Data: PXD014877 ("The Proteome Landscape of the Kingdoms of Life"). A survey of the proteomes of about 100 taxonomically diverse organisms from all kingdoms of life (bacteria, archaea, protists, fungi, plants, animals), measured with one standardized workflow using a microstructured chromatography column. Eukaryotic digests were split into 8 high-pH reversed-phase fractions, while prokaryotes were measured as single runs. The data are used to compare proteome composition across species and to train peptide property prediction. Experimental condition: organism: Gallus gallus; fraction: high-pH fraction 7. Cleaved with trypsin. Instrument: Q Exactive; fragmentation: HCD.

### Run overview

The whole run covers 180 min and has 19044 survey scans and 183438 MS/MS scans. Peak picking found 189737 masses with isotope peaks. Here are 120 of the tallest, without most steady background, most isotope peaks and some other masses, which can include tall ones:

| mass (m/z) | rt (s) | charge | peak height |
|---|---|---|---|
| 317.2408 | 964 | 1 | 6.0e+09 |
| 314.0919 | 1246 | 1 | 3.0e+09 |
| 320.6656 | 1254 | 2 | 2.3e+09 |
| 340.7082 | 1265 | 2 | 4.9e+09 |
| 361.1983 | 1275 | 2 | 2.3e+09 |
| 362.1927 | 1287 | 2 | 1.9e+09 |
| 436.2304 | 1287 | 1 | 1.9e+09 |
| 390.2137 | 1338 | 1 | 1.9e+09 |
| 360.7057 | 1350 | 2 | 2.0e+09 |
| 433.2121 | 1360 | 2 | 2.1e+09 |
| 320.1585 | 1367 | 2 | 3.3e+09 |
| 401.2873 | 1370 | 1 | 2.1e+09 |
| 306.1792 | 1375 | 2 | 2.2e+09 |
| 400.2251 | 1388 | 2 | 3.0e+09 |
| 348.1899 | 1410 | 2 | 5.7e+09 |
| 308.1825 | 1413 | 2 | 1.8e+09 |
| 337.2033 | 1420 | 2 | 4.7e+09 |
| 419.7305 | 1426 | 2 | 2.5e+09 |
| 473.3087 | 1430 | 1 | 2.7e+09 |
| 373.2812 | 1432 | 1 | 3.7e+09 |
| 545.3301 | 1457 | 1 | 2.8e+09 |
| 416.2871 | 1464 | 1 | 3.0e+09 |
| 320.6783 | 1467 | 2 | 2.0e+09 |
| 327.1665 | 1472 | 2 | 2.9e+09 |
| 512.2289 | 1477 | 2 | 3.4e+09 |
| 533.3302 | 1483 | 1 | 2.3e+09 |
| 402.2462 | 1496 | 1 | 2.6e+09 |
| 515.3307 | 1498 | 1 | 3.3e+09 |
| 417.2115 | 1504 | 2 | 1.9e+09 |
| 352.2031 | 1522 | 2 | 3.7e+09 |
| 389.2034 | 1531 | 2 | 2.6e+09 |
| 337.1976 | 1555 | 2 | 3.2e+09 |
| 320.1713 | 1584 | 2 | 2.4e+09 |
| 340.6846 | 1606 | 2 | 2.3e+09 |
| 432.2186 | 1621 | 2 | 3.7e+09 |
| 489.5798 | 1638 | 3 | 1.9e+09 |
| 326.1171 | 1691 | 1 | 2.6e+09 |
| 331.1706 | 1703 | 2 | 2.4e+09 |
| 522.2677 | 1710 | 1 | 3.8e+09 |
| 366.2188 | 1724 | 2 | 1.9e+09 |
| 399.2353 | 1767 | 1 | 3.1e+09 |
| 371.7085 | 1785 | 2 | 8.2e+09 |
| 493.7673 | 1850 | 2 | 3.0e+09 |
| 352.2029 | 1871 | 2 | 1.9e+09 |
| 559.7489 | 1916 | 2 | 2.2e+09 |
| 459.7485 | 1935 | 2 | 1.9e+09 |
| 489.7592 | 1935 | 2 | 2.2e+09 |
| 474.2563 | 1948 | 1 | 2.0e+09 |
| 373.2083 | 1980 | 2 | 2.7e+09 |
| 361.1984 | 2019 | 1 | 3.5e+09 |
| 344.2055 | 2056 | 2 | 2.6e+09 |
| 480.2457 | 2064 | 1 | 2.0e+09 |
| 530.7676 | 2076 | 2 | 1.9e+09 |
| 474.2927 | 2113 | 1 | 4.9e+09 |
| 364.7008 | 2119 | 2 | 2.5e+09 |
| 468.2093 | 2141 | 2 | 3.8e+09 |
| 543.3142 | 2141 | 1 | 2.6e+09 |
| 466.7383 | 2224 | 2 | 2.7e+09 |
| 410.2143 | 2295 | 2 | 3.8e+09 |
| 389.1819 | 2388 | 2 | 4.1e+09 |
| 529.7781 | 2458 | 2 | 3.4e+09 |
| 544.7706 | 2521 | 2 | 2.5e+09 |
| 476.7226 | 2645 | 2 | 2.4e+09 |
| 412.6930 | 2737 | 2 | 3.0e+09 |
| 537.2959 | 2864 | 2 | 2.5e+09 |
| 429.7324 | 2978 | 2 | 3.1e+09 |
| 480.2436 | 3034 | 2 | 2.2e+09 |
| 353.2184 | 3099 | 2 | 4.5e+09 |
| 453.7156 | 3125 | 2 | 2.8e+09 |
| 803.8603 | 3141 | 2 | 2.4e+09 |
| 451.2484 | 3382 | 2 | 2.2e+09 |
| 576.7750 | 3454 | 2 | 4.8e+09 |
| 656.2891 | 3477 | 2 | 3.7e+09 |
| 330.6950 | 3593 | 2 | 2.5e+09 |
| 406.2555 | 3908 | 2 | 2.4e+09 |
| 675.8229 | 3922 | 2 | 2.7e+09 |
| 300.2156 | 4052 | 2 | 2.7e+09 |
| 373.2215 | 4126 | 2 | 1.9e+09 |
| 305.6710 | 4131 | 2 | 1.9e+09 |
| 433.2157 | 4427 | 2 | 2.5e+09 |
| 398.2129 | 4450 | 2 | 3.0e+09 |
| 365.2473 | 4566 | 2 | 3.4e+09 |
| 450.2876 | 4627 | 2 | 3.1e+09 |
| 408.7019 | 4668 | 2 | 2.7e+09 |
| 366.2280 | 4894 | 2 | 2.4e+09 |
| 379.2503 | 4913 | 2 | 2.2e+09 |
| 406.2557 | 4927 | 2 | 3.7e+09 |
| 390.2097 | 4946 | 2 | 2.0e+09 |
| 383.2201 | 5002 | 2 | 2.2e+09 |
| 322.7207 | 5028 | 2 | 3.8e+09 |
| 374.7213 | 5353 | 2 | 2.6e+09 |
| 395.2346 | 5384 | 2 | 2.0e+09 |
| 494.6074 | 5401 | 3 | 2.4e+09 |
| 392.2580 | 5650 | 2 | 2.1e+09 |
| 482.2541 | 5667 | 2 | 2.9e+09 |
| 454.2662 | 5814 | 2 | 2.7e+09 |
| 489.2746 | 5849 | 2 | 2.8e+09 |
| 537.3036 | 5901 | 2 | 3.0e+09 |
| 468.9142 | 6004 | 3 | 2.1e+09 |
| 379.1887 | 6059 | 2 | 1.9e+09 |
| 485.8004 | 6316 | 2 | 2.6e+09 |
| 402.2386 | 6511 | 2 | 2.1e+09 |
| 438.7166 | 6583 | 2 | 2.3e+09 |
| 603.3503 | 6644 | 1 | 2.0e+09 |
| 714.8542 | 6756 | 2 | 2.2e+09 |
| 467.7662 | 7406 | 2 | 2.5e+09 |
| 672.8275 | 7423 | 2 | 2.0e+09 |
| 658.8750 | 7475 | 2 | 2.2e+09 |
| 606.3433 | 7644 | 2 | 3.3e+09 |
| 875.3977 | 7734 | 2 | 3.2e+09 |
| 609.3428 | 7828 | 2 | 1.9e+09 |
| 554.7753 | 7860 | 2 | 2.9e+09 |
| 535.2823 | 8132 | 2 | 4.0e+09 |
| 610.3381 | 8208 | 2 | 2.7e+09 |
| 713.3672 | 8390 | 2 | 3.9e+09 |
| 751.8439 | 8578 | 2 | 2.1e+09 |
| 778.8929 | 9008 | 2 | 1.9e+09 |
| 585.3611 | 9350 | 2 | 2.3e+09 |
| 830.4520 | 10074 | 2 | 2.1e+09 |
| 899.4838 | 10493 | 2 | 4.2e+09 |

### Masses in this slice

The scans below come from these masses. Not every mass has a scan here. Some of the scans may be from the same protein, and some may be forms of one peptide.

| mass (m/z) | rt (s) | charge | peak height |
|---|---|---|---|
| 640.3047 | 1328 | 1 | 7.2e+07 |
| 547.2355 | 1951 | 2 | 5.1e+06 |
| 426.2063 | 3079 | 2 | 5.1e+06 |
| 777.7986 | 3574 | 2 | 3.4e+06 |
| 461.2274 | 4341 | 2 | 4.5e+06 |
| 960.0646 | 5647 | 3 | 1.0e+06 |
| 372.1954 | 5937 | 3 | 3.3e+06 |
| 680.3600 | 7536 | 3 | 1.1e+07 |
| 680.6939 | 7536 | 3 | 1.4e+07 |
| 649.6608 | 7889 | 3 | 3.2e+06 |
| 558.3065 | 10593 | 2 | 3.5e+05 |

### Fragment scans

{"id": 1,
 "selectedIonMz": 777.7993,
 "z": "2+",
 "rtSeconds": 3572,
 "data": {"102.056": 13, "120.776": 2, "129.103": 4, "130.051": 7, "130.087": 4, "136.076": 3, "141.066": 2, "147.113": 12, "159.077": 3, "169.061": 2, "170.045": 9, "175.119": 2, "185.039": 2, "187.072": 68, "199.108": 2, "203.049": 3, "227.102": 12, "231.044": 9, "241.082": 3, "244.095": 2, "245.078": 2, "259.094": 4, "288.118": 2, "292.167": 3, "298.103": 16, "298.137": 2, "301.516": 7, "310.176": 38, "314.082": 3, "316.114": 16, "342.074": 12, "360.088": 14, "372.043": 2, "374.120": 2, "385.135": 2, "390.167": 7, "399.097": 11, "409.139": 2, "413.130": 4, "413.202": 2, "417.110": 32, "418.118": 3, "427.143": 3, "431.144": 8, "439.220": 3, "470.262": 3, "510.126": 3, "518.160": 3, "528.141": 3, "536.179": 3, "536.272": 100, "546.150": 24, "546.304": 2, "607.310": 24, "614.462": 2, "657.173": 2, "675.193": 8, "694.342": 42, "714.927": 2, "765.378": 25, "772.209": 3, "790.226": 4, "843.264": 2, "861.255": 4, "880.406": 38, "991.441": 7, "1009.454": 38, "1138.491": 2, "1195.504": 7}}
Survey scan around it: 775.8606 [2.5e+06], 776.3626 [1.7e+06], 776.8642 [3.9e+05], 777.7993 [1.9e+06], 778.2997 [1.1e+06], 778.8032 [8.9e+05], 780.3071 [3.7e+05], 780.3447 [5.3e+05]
Candidate peptides:
- C[Pyro-carbamidomethyl]SEGEEDASAPEYK, fair, 75%
- other, speculative, 25%
Peak identities:
- 102.056: E immonium
- 129.103: y1-H2O
- 130.087: y1-NH3
- 136.076: Y immonium
- 141.066: int. AS-H2O
- 147.113: y1
- 159.077: int. AS
- 169.061: int. EG-H2O
- 187.072: int. EG
- 199.108: int. PE-CO
- 203.049: a2
- 227.102: int. PE
- 231.044: b2
- 241.082: int. EE-H2O
- 245.078: int. ED
- 259.094: int. EE
- 292.167: y2-H2O
- 298.103: int. EGE-H2O
- 310.176: y2
- 316.114: int. EGE
- 342.074: b3-H2O
- 360.088: b3
- 374.120: int. EED
- 390.167: int. PEY
- 399.097: b4-H2O
- 417.110: b4
- 431.144: int. GEED
- 439.220: y3
- 518.160: a5
- 528.141: b5-H2O
- 536.272: y4
- 546.150: b5
- 607.310: y5
- 675.193: b6
- 694.342: y6
- 765.378: y7
- 772.209: b7-H2O
- 790.226: b7
- 861.255: b8
- 880.406: y8
- 991.441: y9-H2O
- 1009.454: y9
- 1138.491: y10
- 1195.504: y11

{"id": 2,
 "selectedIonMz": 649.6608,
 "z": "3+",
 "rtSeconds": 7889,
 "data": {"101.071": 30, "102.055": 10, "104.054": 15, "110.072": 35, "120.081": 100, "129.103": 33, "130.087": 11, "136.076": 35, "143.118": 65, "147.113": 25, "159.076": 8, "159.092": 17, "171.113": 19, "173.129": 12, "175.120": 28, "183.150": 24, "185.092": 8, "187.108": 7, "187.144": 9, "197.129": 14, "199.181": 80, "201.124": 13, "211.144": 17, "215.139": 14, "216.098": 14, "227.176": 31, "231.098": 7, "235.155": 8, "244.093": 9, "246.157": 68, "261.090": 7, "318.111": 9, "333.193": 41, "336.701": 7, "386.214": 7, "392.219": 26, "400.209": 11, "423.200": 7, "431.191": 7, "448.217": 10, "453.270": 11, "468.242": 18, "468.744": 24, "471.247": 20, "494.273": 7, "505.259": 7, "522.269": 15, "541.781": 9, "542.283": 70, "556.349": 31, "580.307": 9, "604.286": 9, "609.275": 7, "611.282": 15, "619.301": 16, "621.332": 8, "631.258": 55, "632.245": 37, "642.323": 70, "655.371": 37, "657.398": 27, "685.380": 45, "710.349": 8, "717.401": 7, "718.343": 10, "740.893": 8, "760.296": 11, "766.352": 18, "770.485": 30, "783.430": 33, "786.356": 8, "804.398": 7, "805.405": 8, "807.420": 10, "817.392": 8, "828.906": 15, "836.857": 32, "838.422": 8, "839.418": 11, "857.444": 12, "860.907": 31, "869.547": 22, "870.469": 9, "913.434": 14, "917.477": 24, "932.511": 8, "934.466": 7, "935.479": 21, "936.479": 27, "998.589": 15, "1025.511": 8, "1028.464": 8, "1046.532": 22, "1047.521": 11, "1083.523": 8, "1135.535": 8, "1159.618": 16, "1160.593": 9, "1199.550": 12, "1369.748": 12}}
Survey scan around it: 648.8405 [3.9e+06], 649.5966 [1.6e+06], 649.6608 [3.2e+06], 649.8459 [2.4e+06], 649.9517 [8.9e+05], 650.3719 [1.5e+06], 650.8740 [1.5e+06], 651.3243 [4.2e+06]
Candidate peptides:
- LLSPTHVVQM[Oxidation]DVYDWK, firm, 99%
Peak identities:
- 101.071: Q immonium
- 104.054: M immonium
- 110.072: H immonium
- 129.103: y1-H2O
- 130.087: y1-NH3
- 136.076: Y immonium
- 147.113: y1
- 159.092: W immonium
- 199.181: a2
- 216.098: y3-NH3++
- 227.176: b2
- 333.193: y2
- 423.200: int. SPTH
- 431.191: y3-NH3
- 448.217: y3
- 611.282: y4
- 710.349: y5
- 718.343: y11++
- 817.392: y13++
- 828.906: y14-CH4SO++
- 860.907: y14++
- 1199.550: y9

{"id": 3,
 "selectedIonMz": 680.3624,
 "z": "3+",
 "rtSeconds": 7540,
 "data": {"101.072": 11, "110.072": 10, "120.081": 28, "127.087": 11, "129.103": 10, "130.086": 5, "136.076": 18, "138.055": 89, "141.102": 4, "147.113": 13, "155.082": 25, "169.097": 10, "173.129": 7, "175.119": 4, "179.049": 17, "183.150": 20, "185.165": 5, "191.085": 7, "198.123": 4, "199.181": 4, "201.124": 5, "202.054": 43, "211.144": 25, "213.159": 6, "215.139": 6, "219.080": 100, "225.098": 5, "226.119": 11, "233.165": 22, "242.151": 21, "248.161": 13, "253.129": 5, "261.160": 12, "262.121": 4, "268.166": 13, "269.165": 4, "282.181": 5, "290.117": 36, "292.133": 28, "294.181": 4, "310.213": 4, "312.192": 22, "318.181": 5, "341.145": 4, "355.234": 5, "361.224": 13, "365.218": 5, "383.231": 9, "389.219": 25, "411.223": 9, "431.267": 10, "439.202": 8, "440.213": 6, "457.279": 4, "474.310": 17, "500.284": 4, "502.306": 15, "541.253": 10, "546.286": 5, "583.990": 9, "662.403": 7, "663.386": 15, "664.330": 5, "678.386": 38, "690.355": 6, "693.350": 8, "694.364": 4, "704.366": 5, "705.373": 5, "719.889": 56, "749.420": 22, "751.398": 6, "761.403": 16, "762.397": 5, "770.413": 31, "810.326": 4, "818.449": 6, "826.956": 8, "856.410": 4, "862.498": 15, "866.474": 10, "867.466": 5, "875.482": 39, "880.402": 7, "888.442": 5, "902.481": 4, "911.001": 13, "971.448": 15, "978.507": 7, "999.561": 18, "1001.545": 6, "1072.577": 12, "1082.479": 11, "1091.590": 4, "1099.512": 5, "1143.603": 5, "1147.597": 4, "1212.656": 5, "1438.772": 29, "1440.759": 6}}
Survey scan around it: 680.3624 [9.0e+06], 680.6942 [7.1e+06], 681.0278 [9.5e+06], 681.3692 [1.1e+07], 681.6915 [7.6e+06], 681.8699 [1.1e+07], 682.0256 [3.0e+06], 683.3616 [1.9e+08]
Candidate peptides:
- AM[Oxidation]APLTPENVHLAPGLYTK, firm, 99%
Peak identities:
- 110.072: H immonium
- 129.103: y1-H2O
- 130.086: y1-NH3
- 136.076: Y immonium
- 141.102: int. AP-CO
- 147.113: y1
- 155.082: b2-CH4SO
- 169.097: int. AP
- 183.150: int. PL-CO
- 191.085: a2
- 211.144: int. PL
- 215.139: int. LT
- 219.080: b2
- 226.119: b3-CH4SO
- 248.161: y2
- 262.121: a3
- 268.166: int. PGL
- 282.181: int. APL
- 290.117: b3
- 294.181: int. PLT-H2O
- 312.192: int. PLT
- 341.145: int. PEN
- 383.231: int. APLT
- 411.223: y3
- 440.213: int. PENV
- 500.284: y9++
- 583.990: y16+++
- 678.386: y6
- 690.355: int. PENVHL
- 719.889: y13++
- 749.420: y7
- 761.403: y14-H2O++
- 770.413: y14++
- 818.449: y15-NH3++
- 826.956: y15++
- 862.498: y8
- 866.474: y16-H2O++
- 875.482: y16++
- 902.481: y17-NH3++
- 911.001: y17++
- 999.561: y9
- 1438.772: y13
Further peaks fit a co-eluting peptide: FLQDYFDGNLK (2+), giving b2 261.160, b3 389.219, y5 546.286, y8 971.448, y9 1099.512

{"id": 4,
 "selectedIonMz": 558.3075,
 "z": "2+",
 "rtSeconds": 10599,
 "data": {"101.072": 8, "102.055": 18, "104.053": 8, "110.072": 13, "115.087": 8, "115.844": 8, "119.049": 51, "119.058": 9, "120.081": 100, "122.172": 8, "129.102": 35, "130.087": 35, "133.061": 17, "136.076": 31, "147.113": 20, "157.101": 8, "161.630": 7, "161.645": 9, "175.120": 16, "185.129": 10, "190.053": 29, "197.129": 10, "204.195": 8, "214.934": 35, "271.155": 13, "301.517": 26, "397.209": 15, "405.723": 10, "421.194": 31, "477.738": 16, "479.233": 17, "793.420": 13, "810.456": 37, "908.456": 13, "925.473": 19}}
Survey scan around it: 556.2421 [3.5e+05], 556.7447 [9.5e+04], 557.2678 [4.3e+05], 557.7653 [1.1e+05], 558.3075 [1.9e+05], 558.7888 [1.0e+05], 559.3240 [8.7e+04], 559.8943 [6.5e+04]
Candidate peptides: no confident match

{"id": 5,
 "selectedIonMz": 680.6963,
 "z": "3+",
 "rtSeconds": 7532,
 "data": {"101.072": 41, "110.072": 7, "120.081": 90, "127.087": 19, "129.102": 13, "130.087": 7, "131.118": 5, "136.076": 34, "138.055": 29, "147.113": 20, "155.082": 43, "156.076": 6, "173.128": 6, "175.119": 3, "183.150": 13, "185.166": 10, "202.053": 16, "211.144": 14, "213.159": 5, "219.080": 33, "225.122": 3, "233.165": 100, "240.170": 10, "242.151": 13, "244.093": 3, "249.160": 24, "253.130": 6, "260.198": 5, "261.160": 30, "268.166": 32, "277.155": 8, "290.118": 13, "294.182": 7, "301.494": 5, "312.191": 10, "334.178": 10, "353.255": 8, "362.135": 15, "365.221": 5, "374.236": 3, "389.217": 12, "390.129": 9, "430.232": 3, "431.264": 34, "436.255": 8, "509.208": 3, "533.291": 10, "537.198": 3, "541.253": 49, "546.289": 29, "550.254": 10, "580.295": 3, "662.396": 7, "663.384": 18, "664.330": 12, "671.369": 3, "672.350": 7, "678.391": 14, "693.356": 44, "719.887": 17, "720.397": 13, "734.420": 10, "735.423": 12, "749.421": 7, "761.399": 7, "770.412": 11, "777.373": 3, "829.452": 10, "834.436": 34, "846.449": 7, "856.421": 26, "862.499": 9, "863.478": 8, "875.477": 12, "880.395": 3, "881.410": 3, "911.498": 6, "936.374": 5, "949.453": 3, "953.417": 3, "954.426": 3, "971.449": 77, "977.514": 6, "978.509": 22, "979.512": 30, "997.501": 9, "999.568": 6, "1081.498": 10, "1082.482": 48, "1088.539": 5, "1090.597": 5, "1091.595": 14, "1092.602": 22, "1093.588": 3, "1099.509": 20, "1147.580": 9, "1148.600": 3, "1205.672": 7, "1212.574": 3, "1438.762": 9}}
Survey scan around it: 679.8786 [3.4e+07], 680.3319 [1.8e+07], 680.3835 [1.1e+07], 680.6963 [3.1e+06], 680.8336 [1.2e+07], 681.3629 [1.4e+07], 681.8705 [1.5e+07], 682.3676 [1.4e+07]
Candidate peptides:
- AM[Oxidation]APLTPENVHLAPGLYTK via the M+1 peak, good, 90%
Peak identities:
- 110.072: H immonium
- 129.102: y1-H2O
- 130.087: y1-NH3
- 136.076: Y immonium
- 147.113: y1
- 155.082: b2-CH4SO
- 219.080: b2
- 290.118: b3
- 436.255: b5-CH4SO
- 671.369: y12++
- 672.350: b13-H2O++
- 678.391: y6
- 719.887: y13++
- 749.421: y7
- 761.399: y14-H2O++
- 770.412: y14++
- 862.499: y8
- 875.477: y16++
- 999.568: y9
- 1438.762: y13

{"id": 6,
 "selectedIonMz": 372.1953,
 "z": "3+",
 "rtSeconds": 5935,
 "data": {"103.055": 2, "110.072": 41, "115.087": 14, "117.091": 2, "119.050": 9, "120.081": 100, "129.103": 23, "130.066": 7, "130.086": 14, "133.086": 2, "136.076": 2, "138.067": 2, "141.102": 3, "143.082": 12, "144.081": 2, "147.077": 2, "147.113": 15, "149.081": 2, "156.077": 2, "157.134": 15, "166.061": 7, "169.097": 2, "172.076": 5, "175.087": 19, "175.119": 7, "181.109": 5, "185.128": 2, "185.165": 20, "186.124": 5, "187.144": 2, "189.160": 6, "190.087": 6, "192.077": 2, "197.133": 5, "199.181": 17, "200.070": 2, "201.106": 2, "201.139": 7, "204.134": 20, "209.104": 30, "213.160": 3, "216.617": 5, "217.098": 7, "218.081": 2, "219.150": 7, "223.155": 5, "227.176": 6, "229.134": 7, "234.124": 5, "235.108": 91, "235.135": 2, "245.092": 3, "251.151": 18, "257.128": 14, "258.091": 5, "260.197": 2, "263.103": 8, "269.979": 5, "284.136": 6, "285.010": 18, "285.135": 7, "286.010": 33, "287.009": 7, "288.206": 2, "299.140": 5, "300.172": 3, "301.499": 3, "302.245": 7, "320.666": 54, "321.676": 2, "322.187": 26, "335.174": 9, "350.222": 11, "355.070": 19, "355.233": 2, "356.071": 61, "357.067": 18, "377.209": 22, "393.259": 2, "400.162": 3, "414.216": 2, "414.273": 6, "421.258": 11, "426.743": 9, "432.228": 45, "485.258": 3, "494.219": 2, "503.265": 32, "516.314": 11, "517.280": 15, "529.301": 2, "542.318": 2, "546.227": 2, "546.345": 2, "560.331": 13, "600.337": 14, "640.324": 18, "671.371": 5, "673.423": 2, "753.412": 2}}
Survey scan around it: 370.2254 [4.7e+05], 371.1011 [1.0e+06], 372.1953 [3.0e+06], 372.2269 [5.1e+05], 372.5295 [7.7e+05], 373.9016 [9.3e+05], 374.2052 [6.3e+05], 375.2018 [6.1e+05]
Candidate peptides:
- DFVLHAPMGK, firm, 99%
Peak identities:
- 110.072: H immonium
- 120.081: F immonium
- 129.103: y1-H2O
- 130.086: y1-NH3
- 141.102: int. AP-CO
- 147.113: y1
- 169.097: int. AP
- 181.109: int. HA-CO
- 185.165: int. VL-CO
- 186.124: y2-H2O
- 204.134: y2
- 209.104: int. HA
- 213.160: int. VL
- 216.617: y4++
- 223.155: int. LH-CO
- 235.108: a2
- 245.092: b2-H2O
- 251.151: int. LH
- 263.103: b2
- 320.666: y6++
- 322.187: int. LHA
- 335.174: y3
- 350.222: int. VLH
- 377.209: y7++
- 414.216: y4-H2O
- 421.258: int. VLHA
- 426.743: y8++
- 432.228: y4
- 503.265: y5
- 640.324: y6
- 753.412: y7

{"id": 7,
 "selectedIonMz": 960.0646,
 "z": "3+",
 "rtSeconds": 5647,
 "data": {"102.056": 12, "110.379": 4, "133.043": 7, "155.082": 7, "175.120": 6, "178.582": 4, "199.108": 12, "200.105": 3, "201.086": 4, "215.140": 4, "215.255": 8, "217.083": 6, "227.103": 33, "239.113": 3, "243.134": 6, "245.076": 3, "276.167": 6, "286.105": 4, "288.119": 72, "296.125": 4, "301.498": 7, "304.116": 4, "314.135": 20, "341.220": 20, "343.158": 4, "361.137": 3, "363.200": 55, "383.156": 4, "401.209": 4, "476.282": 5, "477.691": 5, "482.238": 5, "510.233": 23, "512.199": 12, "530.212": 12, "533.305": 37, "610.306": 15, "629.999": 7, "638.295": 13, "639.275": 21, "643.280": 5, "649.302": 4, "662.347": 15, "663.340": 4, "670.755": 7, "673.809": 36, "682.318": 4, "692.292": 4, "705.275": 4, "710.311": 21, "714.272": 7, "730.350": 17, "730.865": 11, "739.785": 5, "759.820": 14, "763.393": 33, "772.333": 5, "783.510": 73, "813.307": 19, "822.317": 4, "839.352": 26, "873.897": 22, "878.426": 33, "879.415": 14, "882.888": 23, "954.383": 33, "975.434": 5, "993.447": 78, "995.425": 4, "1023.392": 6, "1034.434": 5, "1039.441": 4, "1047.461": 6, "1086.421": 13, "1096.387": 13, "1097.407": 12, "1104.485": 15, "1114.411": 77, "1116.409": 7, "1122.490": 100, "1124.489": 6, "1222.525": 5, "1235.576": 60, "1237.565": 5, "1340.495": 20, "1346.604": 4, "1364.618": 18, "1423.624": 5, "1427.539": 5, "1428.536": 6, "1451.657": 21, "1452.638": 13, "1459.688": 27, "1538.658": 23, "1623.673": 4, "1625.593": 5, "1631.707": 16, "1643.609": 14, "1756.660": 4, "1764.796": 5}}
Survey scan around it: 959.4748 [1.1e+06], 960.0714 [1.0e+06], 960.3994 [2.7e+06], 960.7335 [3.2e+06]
Candidate peptides:
- THDGVEAEDC[Carbamidomethyl]PESSELEDDTEGLSTR, firm, 99%
Peak identities:
- 102.056: E immonium
- 133.043: C(cam) immonium
- 175.120: y1
- 199.108: int. PE-CO
- 201.086: int. EA
- 215.140: int. EL-CO
- 217.083: int. ES
- 227.103: int. PE
- 239.113: b2
- 243.134: int. EL
- 245.076: int. ED
- 276.167: y2
- 286.105: int. ESS-H2O
- 288.119: int. TEG
- 296.125: int. PES-H2O
- 304.116: int. ESS
- 314.135: int. PES
- 363.200: y3
- 476.282: y4
- 477.691: b9++
- 482.238: a5
- 510.233: b5
- 530.212: int. PESSE
- 533.305: y5
- 639.275: b6
- 662.347: y6
- 670.755: b12++
- 673.809: y12-H2O++
- 682.318: a7
- 692.292: b7-H2O
- 705.275: b13-H2O++
- 710.311: b7
- 714.272: b13++
- 763.393: y7
- 813.307: b15-H2O++
- 822.317: b15++
- 839.352: b8
- 873.897: y16-H2O++
- 878.426: y8
- 882.888: y16++
- 954.383: b9
- 975.434: y9-H2O
- 993.447: y9
- 1086.421: a10
- 1096.387: b10-H2O
- 1104.485: y10-H2O
- 1114.411: b10
- 1122.490: y10
- 1235.576: y11
- 1340.495: b12
- 1346.604: y12-H2O
- 1364.618: y12
- 1427.539: b13
- 1428.536: b13 isotope
- 1451.657: y13
- 1625.593: b15-H2O
- 1643.609: b15
- 1764.796: y16

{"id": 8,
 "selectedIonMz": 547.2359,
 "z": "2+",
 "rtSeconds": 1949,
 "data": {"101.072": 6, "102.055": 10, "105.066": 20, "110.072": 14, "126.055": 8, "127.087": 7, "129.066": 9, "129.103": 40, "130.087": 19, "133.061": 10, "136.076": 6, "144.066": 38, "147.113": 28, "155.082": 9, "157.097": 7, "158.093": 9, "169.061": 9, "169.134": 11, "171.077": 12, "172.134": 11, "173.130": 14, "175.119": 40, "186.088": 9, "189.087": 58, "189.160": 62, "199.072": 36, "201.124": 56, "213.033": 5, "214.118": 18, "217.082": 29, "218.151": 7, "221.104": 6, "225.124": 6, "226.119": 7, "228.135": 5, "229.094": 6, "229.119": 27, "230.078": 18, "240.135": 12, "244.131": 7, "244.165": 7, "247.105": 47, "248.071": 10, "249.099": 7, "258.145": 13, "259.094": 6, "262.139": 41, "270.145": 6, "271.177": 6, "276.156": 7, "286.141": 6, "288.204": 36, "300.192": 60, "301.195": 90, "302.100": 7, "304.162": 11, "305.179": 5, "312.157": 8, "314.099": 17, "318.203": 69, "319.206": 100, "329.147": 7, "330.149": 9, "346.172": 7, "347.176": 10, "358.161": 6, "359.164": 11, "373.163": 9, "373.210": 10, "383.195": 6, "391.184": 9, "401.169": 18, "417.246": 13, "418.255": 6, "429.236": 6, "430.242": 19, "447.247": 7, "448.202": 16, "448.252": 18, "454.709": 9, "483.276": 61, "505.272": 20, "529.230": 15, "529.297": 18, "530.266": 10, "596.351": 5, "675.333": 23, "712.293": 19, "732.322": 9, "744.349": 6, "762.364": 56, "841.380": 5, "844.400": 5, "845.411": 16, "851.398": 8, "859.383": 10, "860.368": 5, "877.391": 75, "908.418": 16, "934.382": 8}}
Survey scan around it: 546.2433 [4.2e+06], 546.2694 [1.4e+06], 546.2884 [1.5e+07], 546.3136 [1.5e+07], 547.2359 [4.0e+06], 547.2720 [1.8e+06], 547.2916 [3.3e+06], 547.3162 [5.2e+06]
Candidate peptides:
- DTDSEEEIR, good, 90%
Peak identities:
- 102.055: E immonium
- 158.093: y1-NH3
- 175.119: y1
- 189.087: a2
- 199.072: b2-H2O
- 217.082: b2
- 271.177: y2-NH3
- 288.204: y2
- 314.099: b3-H2O
- 417.246: y3
- 675.333: y5
- 744.349: y6-H2O
- 762.364: y6
- 859.383: y7-H2O
- 860.368: y7-NH3
- 877.391: y7

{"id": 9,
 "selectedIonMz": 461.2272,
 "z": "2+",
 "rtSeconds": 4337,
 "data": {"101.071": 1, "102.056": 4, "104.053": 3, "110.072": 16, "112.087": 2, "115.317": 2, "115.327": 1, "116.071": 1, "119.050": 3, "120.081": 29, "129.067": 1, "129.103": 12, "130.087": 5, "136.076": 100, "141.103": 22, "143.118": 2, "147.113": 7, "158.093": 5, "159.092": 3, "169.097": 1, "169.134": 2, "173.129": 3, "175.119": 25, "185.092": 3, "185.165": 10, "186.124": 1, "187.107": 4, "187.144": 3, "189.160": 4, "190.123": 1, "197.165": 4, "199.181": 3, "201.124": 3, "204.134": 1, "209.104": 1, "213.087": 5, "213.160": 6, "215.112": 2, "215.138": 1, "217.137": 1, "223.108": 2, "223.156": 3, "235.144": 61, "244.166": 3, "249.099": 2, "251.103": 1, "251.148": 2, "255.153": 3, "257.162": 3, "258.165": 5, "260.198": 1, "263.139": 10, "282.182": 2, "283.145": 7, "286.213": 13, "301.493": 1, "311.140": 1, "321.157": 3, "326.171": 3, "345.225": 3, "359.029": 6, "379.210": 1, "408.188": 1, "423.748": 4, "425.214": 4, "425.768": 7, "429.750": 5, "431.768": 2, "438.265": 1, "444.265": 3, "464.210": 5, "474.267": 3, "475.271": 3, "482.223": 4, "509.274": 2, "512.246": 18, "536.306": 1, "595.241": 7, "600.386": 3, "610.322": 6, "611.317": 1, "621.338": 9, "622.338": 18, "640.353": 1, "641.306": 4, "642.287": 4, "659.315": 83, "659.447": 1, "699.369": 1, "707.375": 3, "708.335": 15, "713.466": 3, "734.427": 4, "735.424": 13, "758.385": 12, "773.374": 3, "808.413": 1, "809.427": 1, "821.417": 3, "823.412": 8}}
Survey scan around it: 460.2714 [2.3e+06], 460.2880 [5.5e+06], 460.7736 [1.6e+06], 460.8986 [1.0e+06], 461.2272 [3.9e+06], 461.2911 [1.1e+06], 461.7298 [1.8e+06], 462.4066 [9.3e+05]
Candidate peptides:
- YVFSSYR, firm, 98%
Peak identities:
- 112.087: R-NH3 immonium
- 120.081: F immonium
- 136.076: Y immonium
- 158.093: y1-NH3
- 175.119: y1
- 223.108: int. SY-CO
- 235.144: a2
- 251.103: int. SY
- 263.139: b2
- 321.157: y2-NH3
- 408.188: y3-NH3
- 425.214: y3
- 512.246: y4
- 641.306: y5-H2O
- 642.287: y5-NH3
- 659.315: y5
- 758.385: y6

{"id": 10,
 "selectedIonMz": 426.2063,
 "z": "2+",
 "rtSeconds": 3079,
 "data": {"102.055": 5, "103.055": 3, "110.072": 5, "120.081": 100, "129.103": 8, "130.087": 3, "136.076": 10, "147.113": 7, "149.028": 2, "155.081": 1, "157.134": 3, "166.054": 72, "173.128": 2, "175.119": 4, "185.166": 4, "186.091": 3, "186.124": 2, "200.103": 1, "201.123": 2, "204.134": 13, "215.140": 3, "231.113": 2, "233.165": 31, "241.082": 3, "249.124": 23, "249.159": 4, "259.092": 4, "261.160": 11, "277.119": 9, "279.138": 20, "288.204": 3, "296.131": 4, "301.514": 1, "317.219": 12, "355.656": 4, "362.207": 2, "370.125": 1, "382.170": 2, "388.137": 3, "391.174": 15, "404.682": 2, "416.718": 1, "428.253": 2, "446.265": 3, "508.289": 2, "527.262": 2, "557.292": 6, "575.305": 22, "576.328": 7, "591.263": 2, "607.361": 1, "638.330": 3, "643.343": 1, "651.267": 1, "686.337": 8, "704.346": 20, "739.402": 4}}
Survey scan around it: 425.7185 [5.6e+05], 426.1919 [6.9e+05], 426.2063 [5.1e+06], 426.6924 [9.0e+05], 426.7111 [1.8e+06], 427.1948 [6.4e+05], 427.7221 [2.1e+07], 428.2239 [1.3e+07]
Candidate peptides: unassigned

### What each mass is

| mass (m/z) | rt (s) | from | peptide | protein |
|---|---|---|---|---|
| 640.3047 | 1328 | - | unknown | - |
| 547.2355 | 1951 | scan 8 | DTDSEEEIR | CALM (or a close relative) |
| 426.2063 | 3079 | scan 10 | unknown | - |
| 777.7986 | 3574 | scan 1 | C[Pyro-carbamidomethyl]SEGEEDASAPEYK (uncertain) | NOL9, if the peptide is right |
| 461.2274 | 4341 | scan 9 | YVFSSYR | NOL9 |
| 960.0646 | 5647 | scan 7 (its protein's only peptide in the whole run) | THDGVEAEDC[Carbamidomethyl]PESSELEDDTEGLSTR | SNX21 (rests on one peptide) |
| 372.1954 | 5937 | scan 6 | DFVLHAPMGK | TMEM161A |
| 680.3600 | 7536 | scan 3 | AM[Oxidation]APLTPENVHLAPGLYTK | NOL9 |
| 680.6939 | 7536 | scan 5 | AM[Oxidation]APLTPENVHLAPGLYTK via the M+1 peak | NOL9 |
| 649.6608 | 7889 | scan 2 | LLSPTHVVQM[Oxidation]DVYDWK | NOL9 |
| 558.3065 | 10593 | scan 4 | unknown | - |

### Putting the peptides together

- Scans 2, 3, 5 and 9: 3 peptides of Polynucleotide 5'-hydroxyl-kinase NOL9 (NOL9, A0A8V0Z2D6). These scans cover residues 343-349 and 376-410 of its 643 residues. Scan 1 may belong here too.